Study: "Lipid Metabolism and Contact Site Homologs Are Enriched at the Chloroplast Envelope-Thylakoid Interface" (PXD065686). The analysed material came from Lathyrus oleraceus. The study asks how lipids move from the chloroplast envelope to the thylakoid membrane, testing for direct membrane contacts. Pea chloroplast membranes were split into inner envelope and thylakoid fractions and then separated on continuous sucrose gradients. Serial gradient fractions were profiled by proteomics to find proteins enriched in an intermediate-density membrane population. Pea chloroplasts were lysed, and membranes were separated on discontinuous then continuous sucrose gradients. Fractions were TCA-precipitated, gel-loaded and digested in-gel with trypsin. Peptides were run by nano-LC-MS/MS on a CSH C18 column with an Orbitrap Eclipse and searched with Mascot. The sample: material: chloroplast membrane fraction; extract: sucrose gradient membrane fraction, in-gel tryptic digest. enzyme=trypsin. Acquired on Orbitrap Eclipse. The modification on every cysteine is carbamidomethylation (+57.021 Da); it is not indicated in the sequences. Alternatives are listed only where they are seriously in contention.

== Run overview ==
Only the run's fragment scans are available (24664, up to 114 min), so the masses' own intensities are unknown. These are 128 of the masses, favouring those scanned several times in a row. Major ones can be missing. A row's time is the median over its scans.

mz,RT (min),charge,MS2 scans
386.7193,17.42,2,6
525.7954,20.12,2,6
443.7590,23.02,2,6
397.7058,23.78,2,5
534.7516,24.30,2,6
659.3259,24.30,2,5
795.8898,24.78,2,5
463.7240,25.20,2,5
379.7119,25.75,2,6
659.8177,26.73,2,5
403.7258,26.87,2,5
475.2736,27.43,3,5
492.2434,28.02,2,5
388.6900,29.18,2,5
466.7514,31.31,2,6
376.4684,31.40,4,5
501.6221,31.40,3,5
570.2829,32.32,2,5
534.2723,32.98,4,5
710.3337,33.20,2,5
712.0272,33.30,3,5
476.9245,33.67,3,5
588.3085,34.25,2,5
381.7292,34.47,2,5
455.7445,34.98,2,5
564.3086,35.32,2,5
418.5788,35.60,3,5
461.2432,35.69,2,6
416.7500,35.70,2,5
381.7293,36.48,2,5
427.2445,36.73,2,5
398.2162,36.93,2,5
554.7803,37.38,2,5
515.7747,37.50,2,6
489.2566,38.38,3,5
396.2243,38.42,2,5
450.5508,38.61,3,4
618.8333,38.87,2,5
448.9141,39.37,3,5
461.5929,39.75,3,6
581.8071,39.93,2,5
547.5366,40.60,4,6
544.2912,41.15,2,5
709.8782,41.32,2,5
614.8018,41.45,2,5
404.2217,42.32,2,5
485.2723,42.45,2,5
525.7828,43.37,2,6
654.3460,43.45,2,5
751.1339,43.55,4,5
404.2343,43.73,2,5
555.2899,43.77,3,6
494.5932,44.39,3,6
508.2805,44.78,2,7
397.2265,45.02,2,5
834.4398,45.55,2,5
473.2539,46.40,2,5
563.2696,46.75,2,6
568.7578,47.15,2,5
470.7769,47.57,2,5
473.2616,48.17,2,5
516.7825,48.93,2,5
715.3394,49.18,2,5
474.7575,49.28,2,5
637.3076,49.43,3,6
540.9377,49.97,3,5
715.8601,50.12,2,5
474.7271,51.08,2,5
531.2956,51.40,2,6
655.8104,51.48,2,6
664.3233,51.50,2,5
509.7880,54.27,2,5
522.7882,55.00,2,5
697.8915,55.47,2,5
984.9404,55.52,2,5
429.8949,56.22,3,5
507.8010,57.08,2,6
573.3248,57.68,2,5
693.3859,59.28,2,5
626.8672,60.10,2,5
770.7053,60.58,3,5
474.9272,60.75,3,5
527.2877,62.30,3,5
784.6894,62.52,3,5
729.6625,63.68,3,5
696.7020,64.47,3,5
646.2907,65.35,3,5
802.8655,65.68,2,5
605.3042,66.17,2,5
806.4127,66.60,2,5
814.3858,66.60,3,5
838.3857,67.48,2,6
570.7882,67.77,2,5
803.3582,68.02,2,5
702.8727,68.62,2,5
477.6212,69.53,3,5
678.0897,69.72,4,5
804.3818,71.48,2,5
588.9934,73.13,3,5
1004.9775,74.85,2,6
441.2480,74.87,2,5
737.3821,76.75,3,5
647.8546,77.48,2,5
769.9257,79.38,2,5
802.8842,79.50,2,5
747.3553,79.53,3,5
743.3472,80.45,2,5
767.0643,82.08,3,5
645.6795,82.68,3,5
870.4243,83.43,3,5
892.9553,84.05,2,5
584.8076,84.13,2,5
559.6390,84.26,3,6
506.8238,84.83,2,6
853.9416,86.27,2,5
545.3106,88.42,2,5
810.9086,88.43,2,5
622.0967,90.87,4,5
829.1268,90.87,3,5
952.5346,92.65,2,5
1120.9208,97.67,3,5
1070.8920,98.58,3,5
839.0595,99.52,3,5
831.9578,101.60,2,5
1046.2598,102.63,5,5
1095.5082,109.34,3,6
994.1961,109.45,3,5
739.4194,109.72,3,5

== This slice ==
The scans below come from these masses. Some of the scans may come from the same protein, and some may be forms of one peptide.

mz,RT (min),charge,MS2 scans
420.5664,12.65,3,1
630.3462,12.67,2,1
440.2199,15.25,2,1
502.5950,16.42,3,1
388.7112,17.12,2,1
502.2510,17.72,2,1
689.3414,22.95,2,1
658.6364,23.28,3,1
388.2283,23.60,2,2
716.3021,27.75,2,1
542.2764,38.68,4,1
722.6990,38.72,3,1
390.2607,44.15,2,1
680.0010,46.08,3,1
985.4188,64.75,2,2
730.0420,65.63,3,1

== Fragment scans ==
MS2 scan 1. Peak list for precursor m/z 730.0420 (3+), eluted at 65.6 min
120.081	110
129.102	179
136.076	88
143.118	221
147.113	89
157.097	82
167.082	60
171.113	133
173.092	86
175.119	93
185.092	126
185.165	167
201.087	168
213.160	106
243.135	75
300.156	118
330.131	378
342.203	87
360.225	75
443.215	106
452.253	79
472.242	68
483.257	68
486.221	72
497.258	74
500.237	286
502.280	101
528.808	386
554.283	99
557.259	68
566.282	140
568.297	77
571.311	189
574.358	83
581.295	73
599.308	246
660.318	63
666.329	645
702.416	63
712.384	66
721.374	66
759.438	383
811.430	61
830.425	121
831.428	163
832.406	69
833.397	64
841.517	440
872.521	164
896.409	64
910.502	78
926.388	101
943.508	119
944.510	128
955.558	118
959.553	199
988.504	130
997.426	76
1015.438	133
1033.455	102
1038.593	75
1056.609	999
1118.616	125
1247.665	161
Assignment: AVEAGESGSSSAVPSIGQTINVK
Probability correct: 99%
Alternative assignments: n/a
From: GTP-binding protein (KIW84_057058, Q08151)
Peak labels: 129.102 = y1-H2O; 143.118 = a2; 147.113 = y1; 171.113 = b2; 300.156 = b3; 360.225 = y3; 483.257 = int. PSIGQ; 528.808 = y10++; 557.259 = b6; 574.358 = y5; 702.416 = y6; 759.438 = y7; 872.521 = y8; 959.553 = y9; 1015.438 = b12-H2O; 1033.455 = b12; 1038.593 = y10-H2O; 1056.609 = y10
Looks chimeric with: VIEYNPGVSAVAIK, charge 2, m/z 730.41; its peaks: 213.160 = b2; 342.203 = b3; 841.517 = y9; 955.558 = y10; 1247.665 = y12

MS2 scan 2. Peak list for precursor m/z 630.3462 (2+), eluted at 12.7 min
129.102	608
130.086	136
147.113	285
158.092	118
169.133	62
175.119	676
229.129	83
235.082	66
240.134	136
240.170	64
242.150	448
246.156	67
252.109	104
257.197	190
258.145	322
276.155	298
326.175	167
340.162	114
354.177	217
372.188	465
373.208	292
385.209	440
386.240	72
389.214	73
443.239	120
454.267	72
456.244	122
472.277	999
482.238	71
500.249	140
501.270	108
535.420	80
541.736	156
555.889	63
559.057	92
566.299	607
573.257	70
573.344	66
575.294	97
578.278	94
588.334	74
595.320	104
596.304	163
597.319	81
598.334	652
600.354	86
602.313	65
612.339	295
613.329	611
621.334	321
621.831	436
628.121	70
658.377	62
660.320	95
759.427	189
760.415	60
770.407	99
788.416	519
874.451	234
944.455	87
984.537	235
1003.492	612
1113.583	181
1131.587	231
Assignment: KKEDTSVPVEK
Probability correct: 99%
Alternative assignments: n/a
From: Dehydrin (KIW84_050139, A0A9D5AE83)
Peak labels: 129.102 = y1-H2O; 130.086 = y1-NH3; 147.113 = y1; 240.170 = b2-NH3; 257.197 = b2; 258.145 = y2-H2O; 276.155 = y2; 385.209 = int. TSVP; 386.240 = b3; 443.239 = b8++; 454.267 = y4-H2O; 472.277 = y4; 501.270 = b4; 566.299 = y10++; 602.313 = b5; 621.831 = prec-NH3++; 658.377 = y6; 759.427 = y7; 760.415 = a7; 770.407 = b7-H2O; 788.416 = b7; 874.451 = y8; 984.537 = b9; 1003.492 = y9; 1113.583 = b10; 1131.587 = y10

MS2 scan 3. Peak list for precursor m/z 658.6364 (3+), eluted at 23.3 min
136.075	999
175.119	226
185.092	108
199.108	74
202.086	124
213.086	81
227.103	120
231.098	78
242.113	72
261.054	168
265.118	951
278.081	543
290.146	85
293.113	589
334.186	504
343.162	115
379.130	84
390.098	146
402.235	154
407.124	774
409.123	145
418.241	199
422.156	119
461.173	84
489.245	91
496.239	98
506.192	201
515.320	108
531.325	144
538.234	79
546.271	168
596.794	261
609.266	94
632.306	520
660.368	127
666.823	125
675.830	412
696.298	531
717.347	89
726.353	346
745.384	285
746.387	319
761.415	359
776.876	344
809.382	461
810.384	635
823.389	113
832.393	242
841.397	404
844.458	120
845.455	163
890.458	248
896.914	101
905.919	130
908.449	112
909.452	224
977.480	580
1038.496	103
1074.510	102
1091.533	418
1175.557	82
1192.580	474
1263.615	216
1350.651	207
Assignment: YEETTSATNSETEIKDR
Probability correct: 99%
Alternative assignments: n/a
From: Dehydrin (KIW84_050139, A0A9D5AE83)
Peak labels: 136.075 = immonium Y; 175.119 = y1; 213.086 = int. ET-H2O; 231.098 = int. ET; 265.118 = a2; 290.146 = y2; 293.113 = b2; 418.241 = y3; 422.156 = b3; 489.245 = y8++; 531.325 = y4; 546.271 = y9++; 596.794 = y10++; 660.368 = y5; 666.823 = y12-H2O++; 675.830 = y12++; 717.347 = y13-H2O++; 726.353 = y13++; 761.415 = y6; 776.876 = y14++; 832.393 = y15-H2O++; 841.397 = y15++; 890.458 = y7; 896.914 = y16-H2O++; 905.919 = y16++; 1074.510 = y9-NH3; 1091.533 = y9; 1175.557 = y10-NH3; 1192.580 = y10; 1263.615 = y11; 1350.651 = y12

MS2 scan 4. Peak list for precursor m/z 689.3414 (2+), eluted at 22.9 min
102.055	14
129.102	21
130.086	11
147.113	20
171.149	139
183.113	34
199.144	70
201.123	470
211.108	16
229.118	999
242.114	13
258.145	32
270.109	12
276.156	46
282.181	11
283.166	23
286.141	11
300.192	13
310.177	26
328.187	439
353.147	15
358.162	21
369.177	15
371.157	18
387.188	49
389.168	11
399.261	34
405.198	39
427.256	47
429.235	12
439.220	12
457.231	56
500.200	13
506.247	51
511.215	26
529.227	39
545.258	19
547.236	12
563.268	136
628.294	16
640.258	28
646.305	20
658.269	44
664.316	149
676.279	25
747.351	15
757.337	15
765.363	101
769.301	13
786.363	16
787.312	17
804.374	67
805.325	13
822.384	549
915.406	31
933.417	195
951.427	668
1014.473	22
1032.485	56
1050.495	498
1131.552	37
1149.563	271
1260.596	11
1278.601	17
Assignment: VEVVEGTTGTEEK
Probability correct: 99%
Alternative assignments: n/a
From: Dehydrin (KIW84_050139, A0A9D5AE83)
Peak labels: 102.055 = immonium E; 129.102 = y1-H2O; 130.086 = y1-NH3; 147.113 = y1; 171.149 = int. VV-CO; 199.144 = int. VV; 201.123 = a2; 211.108 = b2-H2O; 229.118 = b2; 258.145 = y2-H2O; 276.156 = y2; 286.141 = int. VEG; 300.192 = a3; 310.177 = b3-H2O; 328.187 = b3; 387.188 = y3-H2O; 389.168 = int. EGTT; 399.261 = a4; 405.198 = y3; 427.256 = b4; 457.231 = int. EVVE; 506.247 = y4; 545.258 = y5-H2O; 563.268 = y5; 646.305 = y6-H2O; 664.316 = y6; 747.351 = y7-H2O; 765.363 = y7; 804.374 = y8-H2O; 822.384 = y8; 933.417 = y9-H2O; 951.427 = y9; 1032.485 = y10-H2O; 1050.495 = y10; 1131.552 = y11-H2O; 1149.563 = y11; 1260.596 = y12-H2O; 1278.601 = y12

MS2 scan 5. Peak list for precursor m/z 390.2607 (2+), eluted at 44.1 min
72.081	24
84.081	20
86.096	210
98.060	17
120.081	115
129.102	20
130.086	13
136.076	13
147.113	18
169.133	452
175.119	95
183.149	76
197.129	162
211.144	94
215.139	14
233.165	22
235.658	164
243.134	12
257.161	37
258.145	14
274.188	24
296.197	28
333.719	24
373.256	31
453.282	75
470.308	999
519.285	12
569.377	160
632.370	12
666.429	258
Assignment: IPLPALR
Probability correct: 80%
Alternative assignments: n/a
From: Uncharacterized protein (KIW84_050962, A0A9D4WKW9), if the peptide is right
Peak labels: 86.096 = immonium L/I; 175.119 = y1; 183.149 = a2; 211.144 = b2; 333.719 = y6++; 569.377 = y5; 666.429 = y6

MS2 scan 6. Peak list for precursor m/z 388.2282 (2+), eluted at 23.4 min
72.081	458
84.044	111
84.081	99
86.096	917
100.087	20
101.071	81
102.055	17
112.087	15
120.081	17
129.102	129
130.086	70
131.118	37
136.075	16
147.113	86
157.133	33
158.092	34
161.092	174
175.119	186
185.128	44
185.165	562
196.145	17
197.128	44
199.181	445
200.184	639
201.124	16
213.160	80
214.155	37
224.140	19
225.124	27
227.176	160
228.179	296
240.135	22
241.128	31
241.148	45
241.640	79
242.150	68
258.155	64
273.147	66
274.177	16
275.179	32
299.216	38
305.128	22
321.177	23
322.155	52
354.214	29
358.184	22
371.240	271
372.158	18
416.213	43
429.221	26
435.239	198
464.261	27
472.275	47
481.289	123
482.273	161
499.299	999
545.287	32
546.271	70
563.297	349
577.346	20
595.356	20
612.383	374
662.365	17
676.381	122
Assignment: IAGVLM[Oxidation]R
Probability correct: 99%
Alternative assignments: n/a
From: ENTH domain-containing protein (KIW84_072131, A0A9D4ZX14)
Peak labels: 72.081 = immonium V; 86.096 = immonium L/I; 112.087 = immonium R-NH3; 157.133 = a2; 158.092 = y1-NH3; 175.119 = y1; 185.128 = b2; 214.155 = a3; 224.140 = b3-H2O; 242.150 = b3; 258.155 = y2-CH4SO; 305.128 = y2-NH3; 322.155 = y2; 371.240 = y3-CH4SO; 435.239 = y3; 662.365 = y6

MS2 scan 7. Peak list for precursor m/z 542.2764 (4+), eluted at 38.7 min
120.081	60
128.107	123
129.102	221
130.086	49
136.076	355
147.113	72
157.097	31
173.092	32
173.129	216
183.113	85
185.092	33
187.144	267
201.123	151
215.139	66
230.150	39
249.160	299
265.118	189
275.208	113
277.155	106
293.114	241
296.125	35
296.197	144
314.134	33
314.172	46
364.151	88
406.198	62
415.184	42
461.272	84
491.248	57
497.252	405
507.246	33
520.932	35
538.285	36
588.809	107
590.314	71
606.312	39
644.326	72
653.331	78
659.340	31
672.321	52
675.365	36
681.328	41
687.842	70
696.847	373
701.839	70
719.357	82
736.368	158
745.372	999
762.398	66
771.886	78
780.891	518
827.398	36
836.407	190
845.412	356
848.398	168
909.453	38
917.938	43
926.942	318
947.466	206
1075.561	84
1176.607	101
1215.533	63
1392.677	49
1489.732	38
Assignment: VTLYEAPSETKVEEEGEKK
Probability correct: 99%
Alternative assignments: n/a
From: Dehydrin (KIW84_050139, A0A9D5AE83)
Peak labels: 129.102 = y1-H2O; 130.086 = y1-NH3; 136.076 = immonium Y; 147.113 = y1; 157.097 = int. PS-CO; 173.129 = a2; 183.113 = b2-H2O; 185.092 = int. PS; 187.144 = int. TL-CO; 201.123 = b2; 215.139 = int. TL; 230.150 = int. TK; 249.160 = int. LY-CO; 265.118 = int. YE-CO; 275.208 = y2; 277.155 = int. LY; 293.114 = int. YE; 296.125 = int. PSE-H2O; 296.197 = b3-H2O; 314.134 = int. PSE; 364.151 = int. YEA; 406.198 = int. LYE; 415.184 = int. PSET; 461.272 = y4; 497.252 = y13+++; 507.246 = int. TLYE; 520.932 = y14+++; 538.285 = y9++; 588.809 = y10++; 590.314 = y5; 606.312 = b5; 644.326 = y11-H2O++; 653.331 = y11++; 659.340 = b6-H2O; 687.842 = y12-H2O++; 696.847 = y12++; 719.357 = y6; 736.368 = y13-H2O++; 745.372 = y13++; 771.886 = y14-H2O++; 780.891 = y14++; 836.407 = y15-H2O++; 845.412 = y15++; 848.398 = y7; 917.938 = y16-H2O++; 926.942 = y16++; 947.466 = y8; 1075.561 = y9; 1176.607 = y10; 1392.677 = y12; 1489.732 = y13

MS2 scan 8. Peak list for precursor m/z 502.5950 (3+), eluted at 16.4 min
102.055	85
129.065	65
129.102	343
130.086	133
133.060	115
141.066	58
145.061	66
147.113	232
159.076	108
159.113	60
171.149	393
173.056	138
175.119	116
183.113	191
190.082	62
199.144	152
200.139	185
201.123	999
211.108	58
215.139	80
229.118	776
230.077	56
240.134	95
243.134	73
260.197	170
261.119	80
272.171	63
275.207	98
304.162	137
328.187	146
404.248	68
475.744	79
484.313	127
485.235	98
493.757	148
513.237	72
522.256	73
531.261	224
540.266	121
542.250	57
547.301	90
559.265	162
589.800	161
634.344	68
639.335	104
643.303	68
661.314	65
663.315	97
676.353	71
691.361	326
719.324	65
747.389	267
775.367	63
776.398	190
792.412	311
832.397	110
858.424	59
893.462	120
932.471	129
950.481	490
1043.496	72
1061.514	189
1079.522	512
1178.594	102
Compared with scan 4, the neutral mass is about 128.09 Da heavier. Recurring here: scan 4's b2, b3 and y1. Moved by the same mass: scan 4's y2 to 404.248 (y3 here), y4 to 634.344 (y5 here), y5 to 691.361 (y6 here), y6 to 792.412 (y7 here), y7 to 893.462 (y8 here).
Assignment: VEVVEGTTGTEEKK
Probability correct: 99%
Alternative assignments: n/a
From: Dehydrin (KIW84_050139, A0A9D5AE83)
Peak labels: 102.055 = immonium E; 129.102 = y1-H2O; 130.086 = y1-NH3; 141.066 = int. GT-H2O; 147.113 = y1; 159.076 = int. GT; 171.149 = int. VV-CO; 199.144 = int. VV; 201.123 = a2; 211.108 = b2-H2O; 229.118 = b2; 275.207 = y2; 328.187 = b3; 404.248 = y3; 475.744 = y9++; 531.261 = y10-H2O++; 540.266 = y10++; 589.800 = y11++; 634.344 = y5; 639.335 = y12++; 691.361 = y6; 792.412 = y7; 893.462 = y8; 932.471 = y9-H2O; 950.481 = y9; 1061.514 = y10-H2O; 1079.522 = y10; 1178.594 = y11

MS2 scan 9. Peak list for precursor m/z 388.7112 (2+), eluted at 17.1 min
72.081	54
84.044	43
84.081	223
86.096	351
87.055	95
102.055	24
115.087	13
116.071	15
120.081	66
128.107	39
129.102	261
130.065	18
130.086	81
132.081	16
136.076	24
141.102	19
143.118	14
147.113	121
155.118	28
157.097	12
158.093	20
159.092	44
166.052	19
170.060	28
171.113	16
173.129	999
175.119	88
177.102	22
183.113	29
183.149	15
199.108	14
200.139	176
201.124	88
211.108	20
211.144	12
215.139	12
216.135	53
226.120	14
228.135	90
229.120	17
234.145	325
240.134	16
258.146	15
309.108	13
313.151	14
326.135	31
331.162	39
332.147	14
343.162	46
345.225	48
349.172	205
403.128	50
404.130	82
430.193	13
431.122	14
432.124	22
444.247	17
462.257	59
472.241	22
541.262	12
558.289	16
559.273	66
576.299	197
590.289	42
Assignment: SLNIDSK
Probability correct: 99%
Alternative assignments: n/a
From: GTP-binding protein (KIW84_057058, Q08151)
Peak labels: 84.081 = immonium K-NH3; 86.096 = immonium L/I; 87.055 = immonium N; 129.102 = y1-H2O; 130.086 = y1-NH3; 147.113 = y1; 173.129 = a2; 183.113 = b2-H2O; 200.139 = int. LN-CO; 201.124 = b2; 216.135 = y2-H2O; 228.135 = int. LN; 229.120 = int. ID; 234.145 = y2; 331.162 = y3-H2O; 332.147 = y3-NH3; 343.162 = int. NID; 349.172 = y3; 430.193 = int. NIDS; 444.247 = y4-H2O; 462.257 = y4; 558.289 = y5-H2O; 559.273 = y5-NH3; 576.299 = y5

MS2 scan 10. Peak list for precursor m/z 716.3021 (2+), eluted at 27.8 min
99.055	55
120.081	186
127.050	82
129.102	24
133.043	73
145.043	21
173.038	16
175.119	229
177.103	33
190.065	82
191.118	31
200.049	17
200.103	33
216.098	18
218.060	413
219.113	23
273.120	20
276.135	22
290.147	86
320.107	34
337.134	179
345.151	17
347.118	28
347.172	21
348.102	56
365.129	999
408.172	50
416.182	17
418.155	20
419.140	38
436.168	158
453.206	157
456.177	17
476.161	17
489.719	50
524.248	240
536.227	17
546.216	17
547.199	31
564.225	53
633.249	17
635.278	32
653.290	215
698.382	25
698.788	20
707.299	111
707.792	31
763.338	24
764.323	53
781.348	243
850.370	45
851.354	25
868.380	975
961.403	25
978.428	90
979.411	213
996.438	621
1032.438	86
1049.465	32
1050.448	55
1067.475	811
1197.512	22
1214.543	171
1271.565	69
Assignment: CGFAQSQEAYDR
Probability correct: 99%
Alternative assignments: n/a
From: GST C-terminal domain-containing protein (KIW84_061748, A0A9D4W6N9)
Peak labels: 120.081 = immonium F; 133.043 = a1; 175.119 = y1; 190.065 = a2; 191.118 = int. FA-CO; 200.049 = b2-H2O; 200.103 = int. AQ; 216.098 = int. QS; 218.060 = b2; 219.113 = int. FA; 273.120 = y2-NH3; 276.135 = int. GFA; 290.147 = y2; 337.134 = a3; 347.118 = b3-H2O; 347.172 = int. FAQ; 365.129 = b3; 408.172 = a4; 418.155 = b4-H2O; 436.168 = b4; 453.206 = y3; 489.719 = y8-H2O++; 524.248 = y4; 536.227 = a5; 546.216 = b5-H2O; 547.199 = b5-NH3; 564.225 = b5; 633.249 = b6-H2O; 635.278 = y5-H2O; 653.290 = y5; 707.299 = prec-H2O++; 707.792 = prec-NH3++; 763.338 = y6-H2O; 764.323 = y6-NH3; 781.348 = y6; 850.370 = y7-H2O; 851.354 = y7-NH3; 868.380 = y7; 978.428 = y8-H2O; 996.438 = y8; 1049.465 = y9-H2O; 1050.448 = y9-NH3; 1067.475 = y9; 1197.512 = y10-NH3; 1214.543 = y10; 1271.565 = y11

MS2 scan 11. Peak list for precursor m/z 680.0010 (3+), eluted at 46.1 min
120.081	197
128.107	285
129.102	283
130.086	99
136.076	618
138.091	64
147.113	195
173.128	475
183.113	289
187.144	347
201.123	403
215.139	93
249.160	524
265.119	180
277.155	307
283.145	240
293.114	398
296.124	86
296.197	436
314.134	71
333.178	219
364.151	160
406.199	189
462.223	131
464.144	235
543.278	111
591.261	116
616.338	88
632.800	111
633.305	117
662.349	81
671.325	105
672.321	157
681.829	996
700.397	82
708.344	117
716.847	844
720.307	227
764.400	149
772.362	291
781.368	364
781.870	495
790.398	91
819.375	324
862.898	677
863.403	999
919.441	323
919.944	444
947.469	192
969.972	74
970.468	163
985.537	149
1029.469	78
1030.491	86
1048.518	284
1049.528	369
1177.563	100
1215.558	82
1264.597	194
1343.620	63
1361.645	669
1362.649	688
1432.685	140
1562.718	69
Against scan 7, the neutral mass is about 128.10 Da lighter. Recurring here: scan 7's b2 and y1. Shifted by that mass: scan 7's y4 to 333.178 (y3 here), y5 to 462.223 (y4 here), y6 to 591.261 (y5 here), y7 to 720.307 (y6 here), y8 to 819.375 (y7 here).
Assignment: VTLYEAPSETKVEEEGEK
Probability correct: 99%
Alternative assignments: n/a
From: Dehydrin (KIW84_050139, A0A9D5AE83)
Peak labels: 129.102 = y1-H2O; 130.086 = y1-NH3; 136.076 = immonium Y; 147.113 = y1; 173.128 = a2; 183.113 = b2-H2O; 187.144 = int. TL-CO; 201.123 = b2; 215.139 = int. TL; 249.160 = int. LY-CO; 265.119 = int. YE-CO; 277.155 = int. LY; 293.114 = int. YE; 296.124 = int. PSE-H2O; 296.197 = b3-H2O; 314.134 = int. PSE; 333.178 = y3; 364.151 = int. YEA; 406.199 = int. LYE; 462.223 = y4; 543.278 = int. PSETK; 591.261 = y5; 632.800 = y11++; 633.305 = y11++ iso1; 672.321 = y12-H2O++; 716.847 = y13++; 720.307 = y6; 772.362 = y14-H2O++; 781.368 = y14++; 781.870 = y14++ iso1; 819.375 = y7; 862.898 = y15++; 863.403 = y15++ iso1; 919.441 = y16++; 919.944 = y16++ iso1; 947.469 = y8; 969.972 = y17++; 970.468 = y17++ iso1; 1048.518 = y9; 1049.528 = y9 iso1; 1177.563 = y10; 1264.597 = y11; 1361.645 = y12; 1362.649 = y12 iso1; 1432.685 = y13

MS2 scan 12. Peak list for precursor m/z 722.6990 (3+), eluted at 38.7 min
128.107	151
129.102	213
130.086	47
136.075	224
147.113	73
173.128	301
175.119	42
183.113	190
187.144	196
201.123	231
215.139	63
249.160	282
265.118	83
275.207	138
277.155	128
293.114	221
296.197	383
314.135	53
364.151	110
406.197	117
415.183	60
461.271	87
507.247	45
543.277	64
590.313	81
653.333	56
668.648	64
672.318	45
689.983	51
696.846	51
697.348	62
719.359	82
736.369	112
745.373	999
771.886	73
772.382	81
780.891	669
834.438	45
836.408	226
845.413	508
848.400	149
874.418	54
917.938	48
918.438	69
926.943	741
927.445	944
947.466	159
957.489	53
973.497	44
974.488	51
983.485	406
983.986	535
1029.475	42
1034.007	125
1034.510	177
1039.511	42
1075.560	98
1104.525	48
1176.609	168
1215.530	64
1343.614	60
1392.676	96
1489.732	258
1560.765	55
The same neutral mass as scan 7, in a different charge state and at about the same time. The peaks in common include scan 7's y11++, y12, y12++, y13, y13++, y14++, y15++ and y16++.
Assignment: VTLYEAPSETKVEEEGEKK
Probability correct: 99%
Alternative assignments: n/a
From: Dehydrin (KIW84_050139, A0A9D5AE83)
Peak labels: 129.102 = y1-H2O; 130.086 = y1-NH3; 136.075 = immonium Y; 147.113 = y1; 173.128 = a2; 183.113 = b2-H2O; 187.144 = int. TL-CO; 201.123 = b2; 215.139 = int. TL; 249.160 = int. LY-CO; 265.118 = int. YE-CO; 275.207 = y2; 277.155 = int. LY; 293.114 = int. YE; 296.197 = b3-H2O; 314.135 = int. PSE; 364.151 = int. YEA; 406.197 = int. LYE; 415.183 = int. PSET; 461.271 = y4; 507.247 = int. TLYE; 543.277 = int. PSETK; 590.313 = y5; 653.333 = y11++; 696.846 = y12++; 697.348 = y12++ iso1; 719.359 = y6; 736.369 = y13-H2O++; 745.373 = y13++; 771.886 = y14-H2O++; 772.382 = y14-NH3++; 780.891 = y14++; 836.408 = y15-H2O++; 845.413 = y15++; 848.400 = y7; 917.938 = y16-H2O++; 918.438 = y16-NH3++; 926.943 = y16++; 927.445 = y16++ iso1; 947.466 = y8; 974.488 = y17-H2O++; 983.485 = y17++; 983.986 = y17++ iso1; 1034.007 = y18++; 1034.510 = y18++ iso1; 1075.560 = y9; 1176.609 = y10; 1392.676 = y12; 1489.732 = y13; 1560.765 = y14

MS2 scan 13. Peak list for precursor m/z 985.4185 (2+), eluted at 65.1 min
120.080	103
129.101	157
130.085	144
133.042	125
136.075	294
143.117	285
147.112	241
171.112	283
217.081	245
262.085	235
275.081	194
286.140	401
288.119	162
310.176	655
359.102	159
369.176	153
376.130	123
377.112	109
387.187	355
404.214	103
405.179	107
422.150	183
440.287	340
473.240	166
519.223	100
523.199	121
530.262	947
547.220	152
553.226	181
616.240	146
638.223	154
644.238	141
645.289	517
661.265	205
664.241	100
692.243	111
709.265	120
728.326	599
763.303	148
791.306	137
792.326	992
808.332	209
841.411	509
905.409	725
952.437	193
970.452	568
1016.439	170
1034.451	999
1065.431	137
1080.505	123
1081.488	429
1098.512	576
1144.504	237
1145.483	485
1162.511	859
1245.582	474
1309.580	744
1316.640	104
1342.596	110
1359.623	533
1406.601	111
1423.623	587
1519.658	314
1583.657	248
Assignment: VADTCNFQEIM[Oxidation]DGYYK
Probability correct: 99%
Alternative assignments: n/a
From: GST C-terminal domain-containing protein (KIW84_061748, A0A9D4W6N9)
Peak labels: 120.080 = immonium F; 129.101 = y1-H2O; 130.085 = y1-NH3; 133.042 = immonium C(cam); 136.075 = immonium Y; 143.117 = a2; 147.112 = y1; 171.112 = b2; 217.081 = int. DT; 262.085 = int. TC; 275.081 = int. CN; 286.140 = b3; 288.119 = int. ADT; 310.176 = y2; 359.102 = int. DTC-H2O; 369.176 = b4-H2O; 376.130 = int. TCN; 377.112 = int. DTC; 387.187 = b4; 405.179 = int. FQE; 422.150 = int. CNF; 473.240 = y3; 519.223 = a5; 523.199 = int. TCNF; 530.262 = y4; 547.220 = b5; 644.238 = b6-NH3; 645.289 = y5; 661.265 = b6; 728.326 = y6-CH4SO; 791.306 = b7-NH3; 792.326 = y6; 808.332 = b7; 841.411 = y7-CH4SO; 905.409 = y7; 970.452 = y8-CH4SO; 1016.439 = y8-H2O; 1034.451 = y8; 1065.431 = b9; 1098.512 = y9-CH4SO; 1144.504 = y9-H2O; 1145.483 = y9-NH3; 1162.511 = y9; 1245.582 = y10-CH4SO; 1309.580 = y10; 1359.623 = y11-CH4SO; 1406.601 = y11-NH3; 1423.623 = y11; 1519.658 = y12-CH4SO; 1583.657 = y12

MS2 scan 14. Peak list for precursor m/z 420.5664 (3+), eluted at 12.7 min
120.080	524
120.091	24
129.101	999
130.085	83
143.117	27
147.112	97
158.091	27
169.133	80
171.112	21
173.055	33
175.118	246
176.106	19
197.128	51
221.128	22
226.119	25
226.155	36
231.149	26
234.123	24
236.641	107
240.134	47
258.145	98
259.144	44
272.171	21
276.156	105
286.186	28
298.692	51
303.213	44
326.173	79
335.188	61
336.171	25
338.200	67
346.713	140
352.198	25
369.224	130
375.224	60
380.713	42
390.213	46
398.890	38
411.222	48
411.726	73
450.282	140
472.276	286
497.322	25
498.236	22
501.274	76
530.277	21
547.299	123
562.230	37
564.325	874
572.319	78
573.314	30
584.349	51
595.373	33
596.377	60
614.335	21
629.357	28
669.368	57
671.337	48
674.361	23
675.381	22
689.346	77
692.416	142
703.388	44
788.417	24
The same neutral mass as scan 2, in a different charge state and at about the same time. Recurring here: that scan's b4, b7, y1, y2 and y4.
Assignment: KKEDTSVPVEK
Probability correct: 99%
Alternative assignments: n/a
From: Dehydrin (KIW84_050139, A0A9D5AE83)
Peak labels: 129.101 = b2++; 130.085 = y1-NH3; 147.112 = y1; 236.641 = y4++; 258.145 = y2-H2O; 276.156 = y2; 326.173 = int. PVE; 336.171 = b6-H2O++; 375.224 = y3; 472.276 = y4; 501.274 = b4; 671.337 = b6-H2O; 689.346 = b6; 788.417 = b7

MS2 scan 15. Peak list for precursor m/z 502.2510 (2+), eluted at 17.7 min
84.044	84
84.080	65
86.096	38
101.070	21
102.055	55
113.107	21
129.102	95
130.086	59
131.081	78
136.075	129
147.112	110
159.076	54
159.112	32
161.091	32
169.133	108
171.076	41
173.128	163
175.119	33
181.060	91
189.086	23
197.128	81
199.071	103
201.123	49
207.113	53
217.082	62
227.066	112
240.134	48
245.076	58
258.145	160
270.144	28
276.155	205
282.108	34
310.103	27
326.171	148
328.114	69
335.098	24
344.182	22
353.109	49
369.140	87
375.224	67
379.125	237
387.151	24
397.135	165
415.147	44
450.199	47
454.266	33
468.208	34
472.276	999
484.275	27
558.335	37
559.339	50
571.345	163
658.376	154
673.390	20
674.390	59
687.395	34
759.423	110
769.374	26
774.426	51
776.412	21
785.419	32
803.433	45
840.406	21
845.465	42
Relative to scan 14, this peptide measures about 256.19 Da lighter. The peaks in common include scan 14's y1, y2, y3 and y4. Moved by the same mass: scan 14's b4 to 245.076 (b2 here).
Assignment: EDTSVPVEK
Probability correct: 99%
Alternative assignments: n/a
From: Dehydrin (KIW84_050139, A0A9D5AE83)
Peak labels: 84.044 = immonium E-H2O; 84.080 = immonium K-NH3; 102.055 = a1; 129.102 = y1-H2O; 130.086 = y1-NH3; 147.112 = y1; 161.091 = int. TS-CO; 169.133 = int. VP-CO; 171.076 = int. TS-H2O; 189.086 = int. TS; 197.128 = int. VP; 217.082 = a2; 227.066 = b2-H2O; 245.076 = b2; 258.145 = y2-H2O; 276.155 = y2; 326.171 = int. PVE; 328.114 = b3-H2O; 375.224 = y3; 415.147 = b4-H2O; 454.266 = y4-H2O; 472.276 = y4; 571.345 = y5; 658.376 = y6; 759.423 = y7

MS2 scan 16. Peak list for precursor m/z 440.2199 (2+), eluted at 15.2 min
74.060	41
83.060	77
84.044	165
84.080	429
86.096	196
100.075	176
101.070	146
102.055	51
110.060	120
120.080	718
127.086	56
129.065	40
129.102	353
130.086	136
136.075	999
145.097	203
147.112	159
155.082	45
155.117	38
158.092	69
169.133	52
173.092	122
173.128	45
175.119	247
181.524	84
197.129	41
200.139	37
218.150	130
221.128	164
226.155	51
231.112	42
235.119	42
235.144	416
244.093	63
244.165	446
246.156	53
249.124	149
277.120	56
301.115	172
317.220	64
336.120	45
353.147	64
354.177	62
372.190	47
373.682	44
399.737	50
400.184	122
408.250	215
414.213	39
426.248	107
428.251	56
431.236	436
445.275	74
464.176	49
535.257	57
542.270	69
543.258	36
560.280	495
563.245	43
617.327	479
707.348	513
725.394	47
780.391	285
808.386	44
Assignment: ATFENAAR
Probability correct: 99%
Alternative assignments: n/a
From: GTP-binding protein (KIW84_057058, Q08151)
Peak labels: 74.060 = immonium T; 84.044 = immonium E-H2O; 102.055 = immonium E; 120.080 = immonium F; 145.097 = a2; 155.082 = b2-H2O; 158.092 = y1-NH3; 173.092 = b2; 175.119 = y1; 246.156 = y2; 354.177 = y6++; 414.213 = y4-NH3; 431.236 = y4; 542.270 = y5-H2O; 560.280 = y5; 563.245 = b5; 707.348 = y6

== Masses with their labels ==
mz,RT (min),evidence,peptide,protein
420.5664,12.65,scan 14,KKEDTSVPVEK,Dehydrin (A0A9D5AE83)
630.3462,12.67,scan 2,KKEDTSVPVEK,Dehydrin (A0A9D5AE83)
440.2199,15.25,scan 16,ATFENAAR,GTP-binding protein (Q08151)
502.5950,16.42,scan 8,VEVVEGTTGTEEKK,Dehydrin (A0A9D5AE83)
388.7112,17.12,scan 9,SLNIDSK,GTP-binding protein (Q08151)
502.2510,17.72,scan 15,EDTSVPVEK,Dehydrin (A0A9D5AE83)
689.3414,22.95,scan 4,VEVVEGTTGTEEK,Dehydrin (A0A9D5AE83)
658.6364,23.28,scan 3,YEETTSATNSETEIKDR,Dehydrin (A0A9D5AE83)
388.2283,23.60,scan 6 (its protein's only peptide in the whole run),IAGVLM[Oxidation]R,ENTH domain-containing protein (A0A9D4ZX14) (rests on one peptide)
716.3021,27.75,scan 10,CGFAQSQEAYDR,GST C-terminal domain-containing protein (A0A9D4W6N9)
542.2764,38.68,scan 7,VTLYEAPSETKVEEEGEKK,Dehydrin (A0A9D5AE83)
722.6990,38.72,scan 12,VTLYEAPSETKVEEEGEKK,Dehydrin (A0A9D5AE83)
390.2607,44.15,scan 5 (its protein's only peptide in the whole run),IPLPALR (uncertain),"Uncharacterized protein (A0A9D4WKW9), if the peptide is right (rests on one peptide)"
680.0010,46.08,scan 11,VTLYEAPSETKVEEEGEK,Dehydrin (A0A9D5AE83)
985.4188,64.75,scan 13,VADTCNFQEIM[Oxidation]DGYYK,GST C-terminal domain-containing protein (A0A9D4W6N9)
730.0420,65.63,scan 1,AVEAGESGSSSAVPSIGQTINVK,GTP-binding protein (Q08151)

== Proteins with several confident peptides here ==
- Scans 1, 9 and 16: 3 peptides of GTP-binding protein (KIW84_057058, Q08151). These scans cover residues 54-60, 99-106 and 182-204 of its 218 residues.
- Scans 2, 3, 4, 7, 8, 11, 12, 14 and 15: 7 peptides of Dehydrin (KIW84_050139, A0A9D5AE83). These scans cover residues 9-25, 56-74 and 111-135 of its 216 residues.
- Scans 10 and 13: 2 peptides of GST C-terminal domain-containing protein (KIW84_061748, A0A9D4W6N9). These scans cover residues 269-280 and 355-370 of its 410 residues.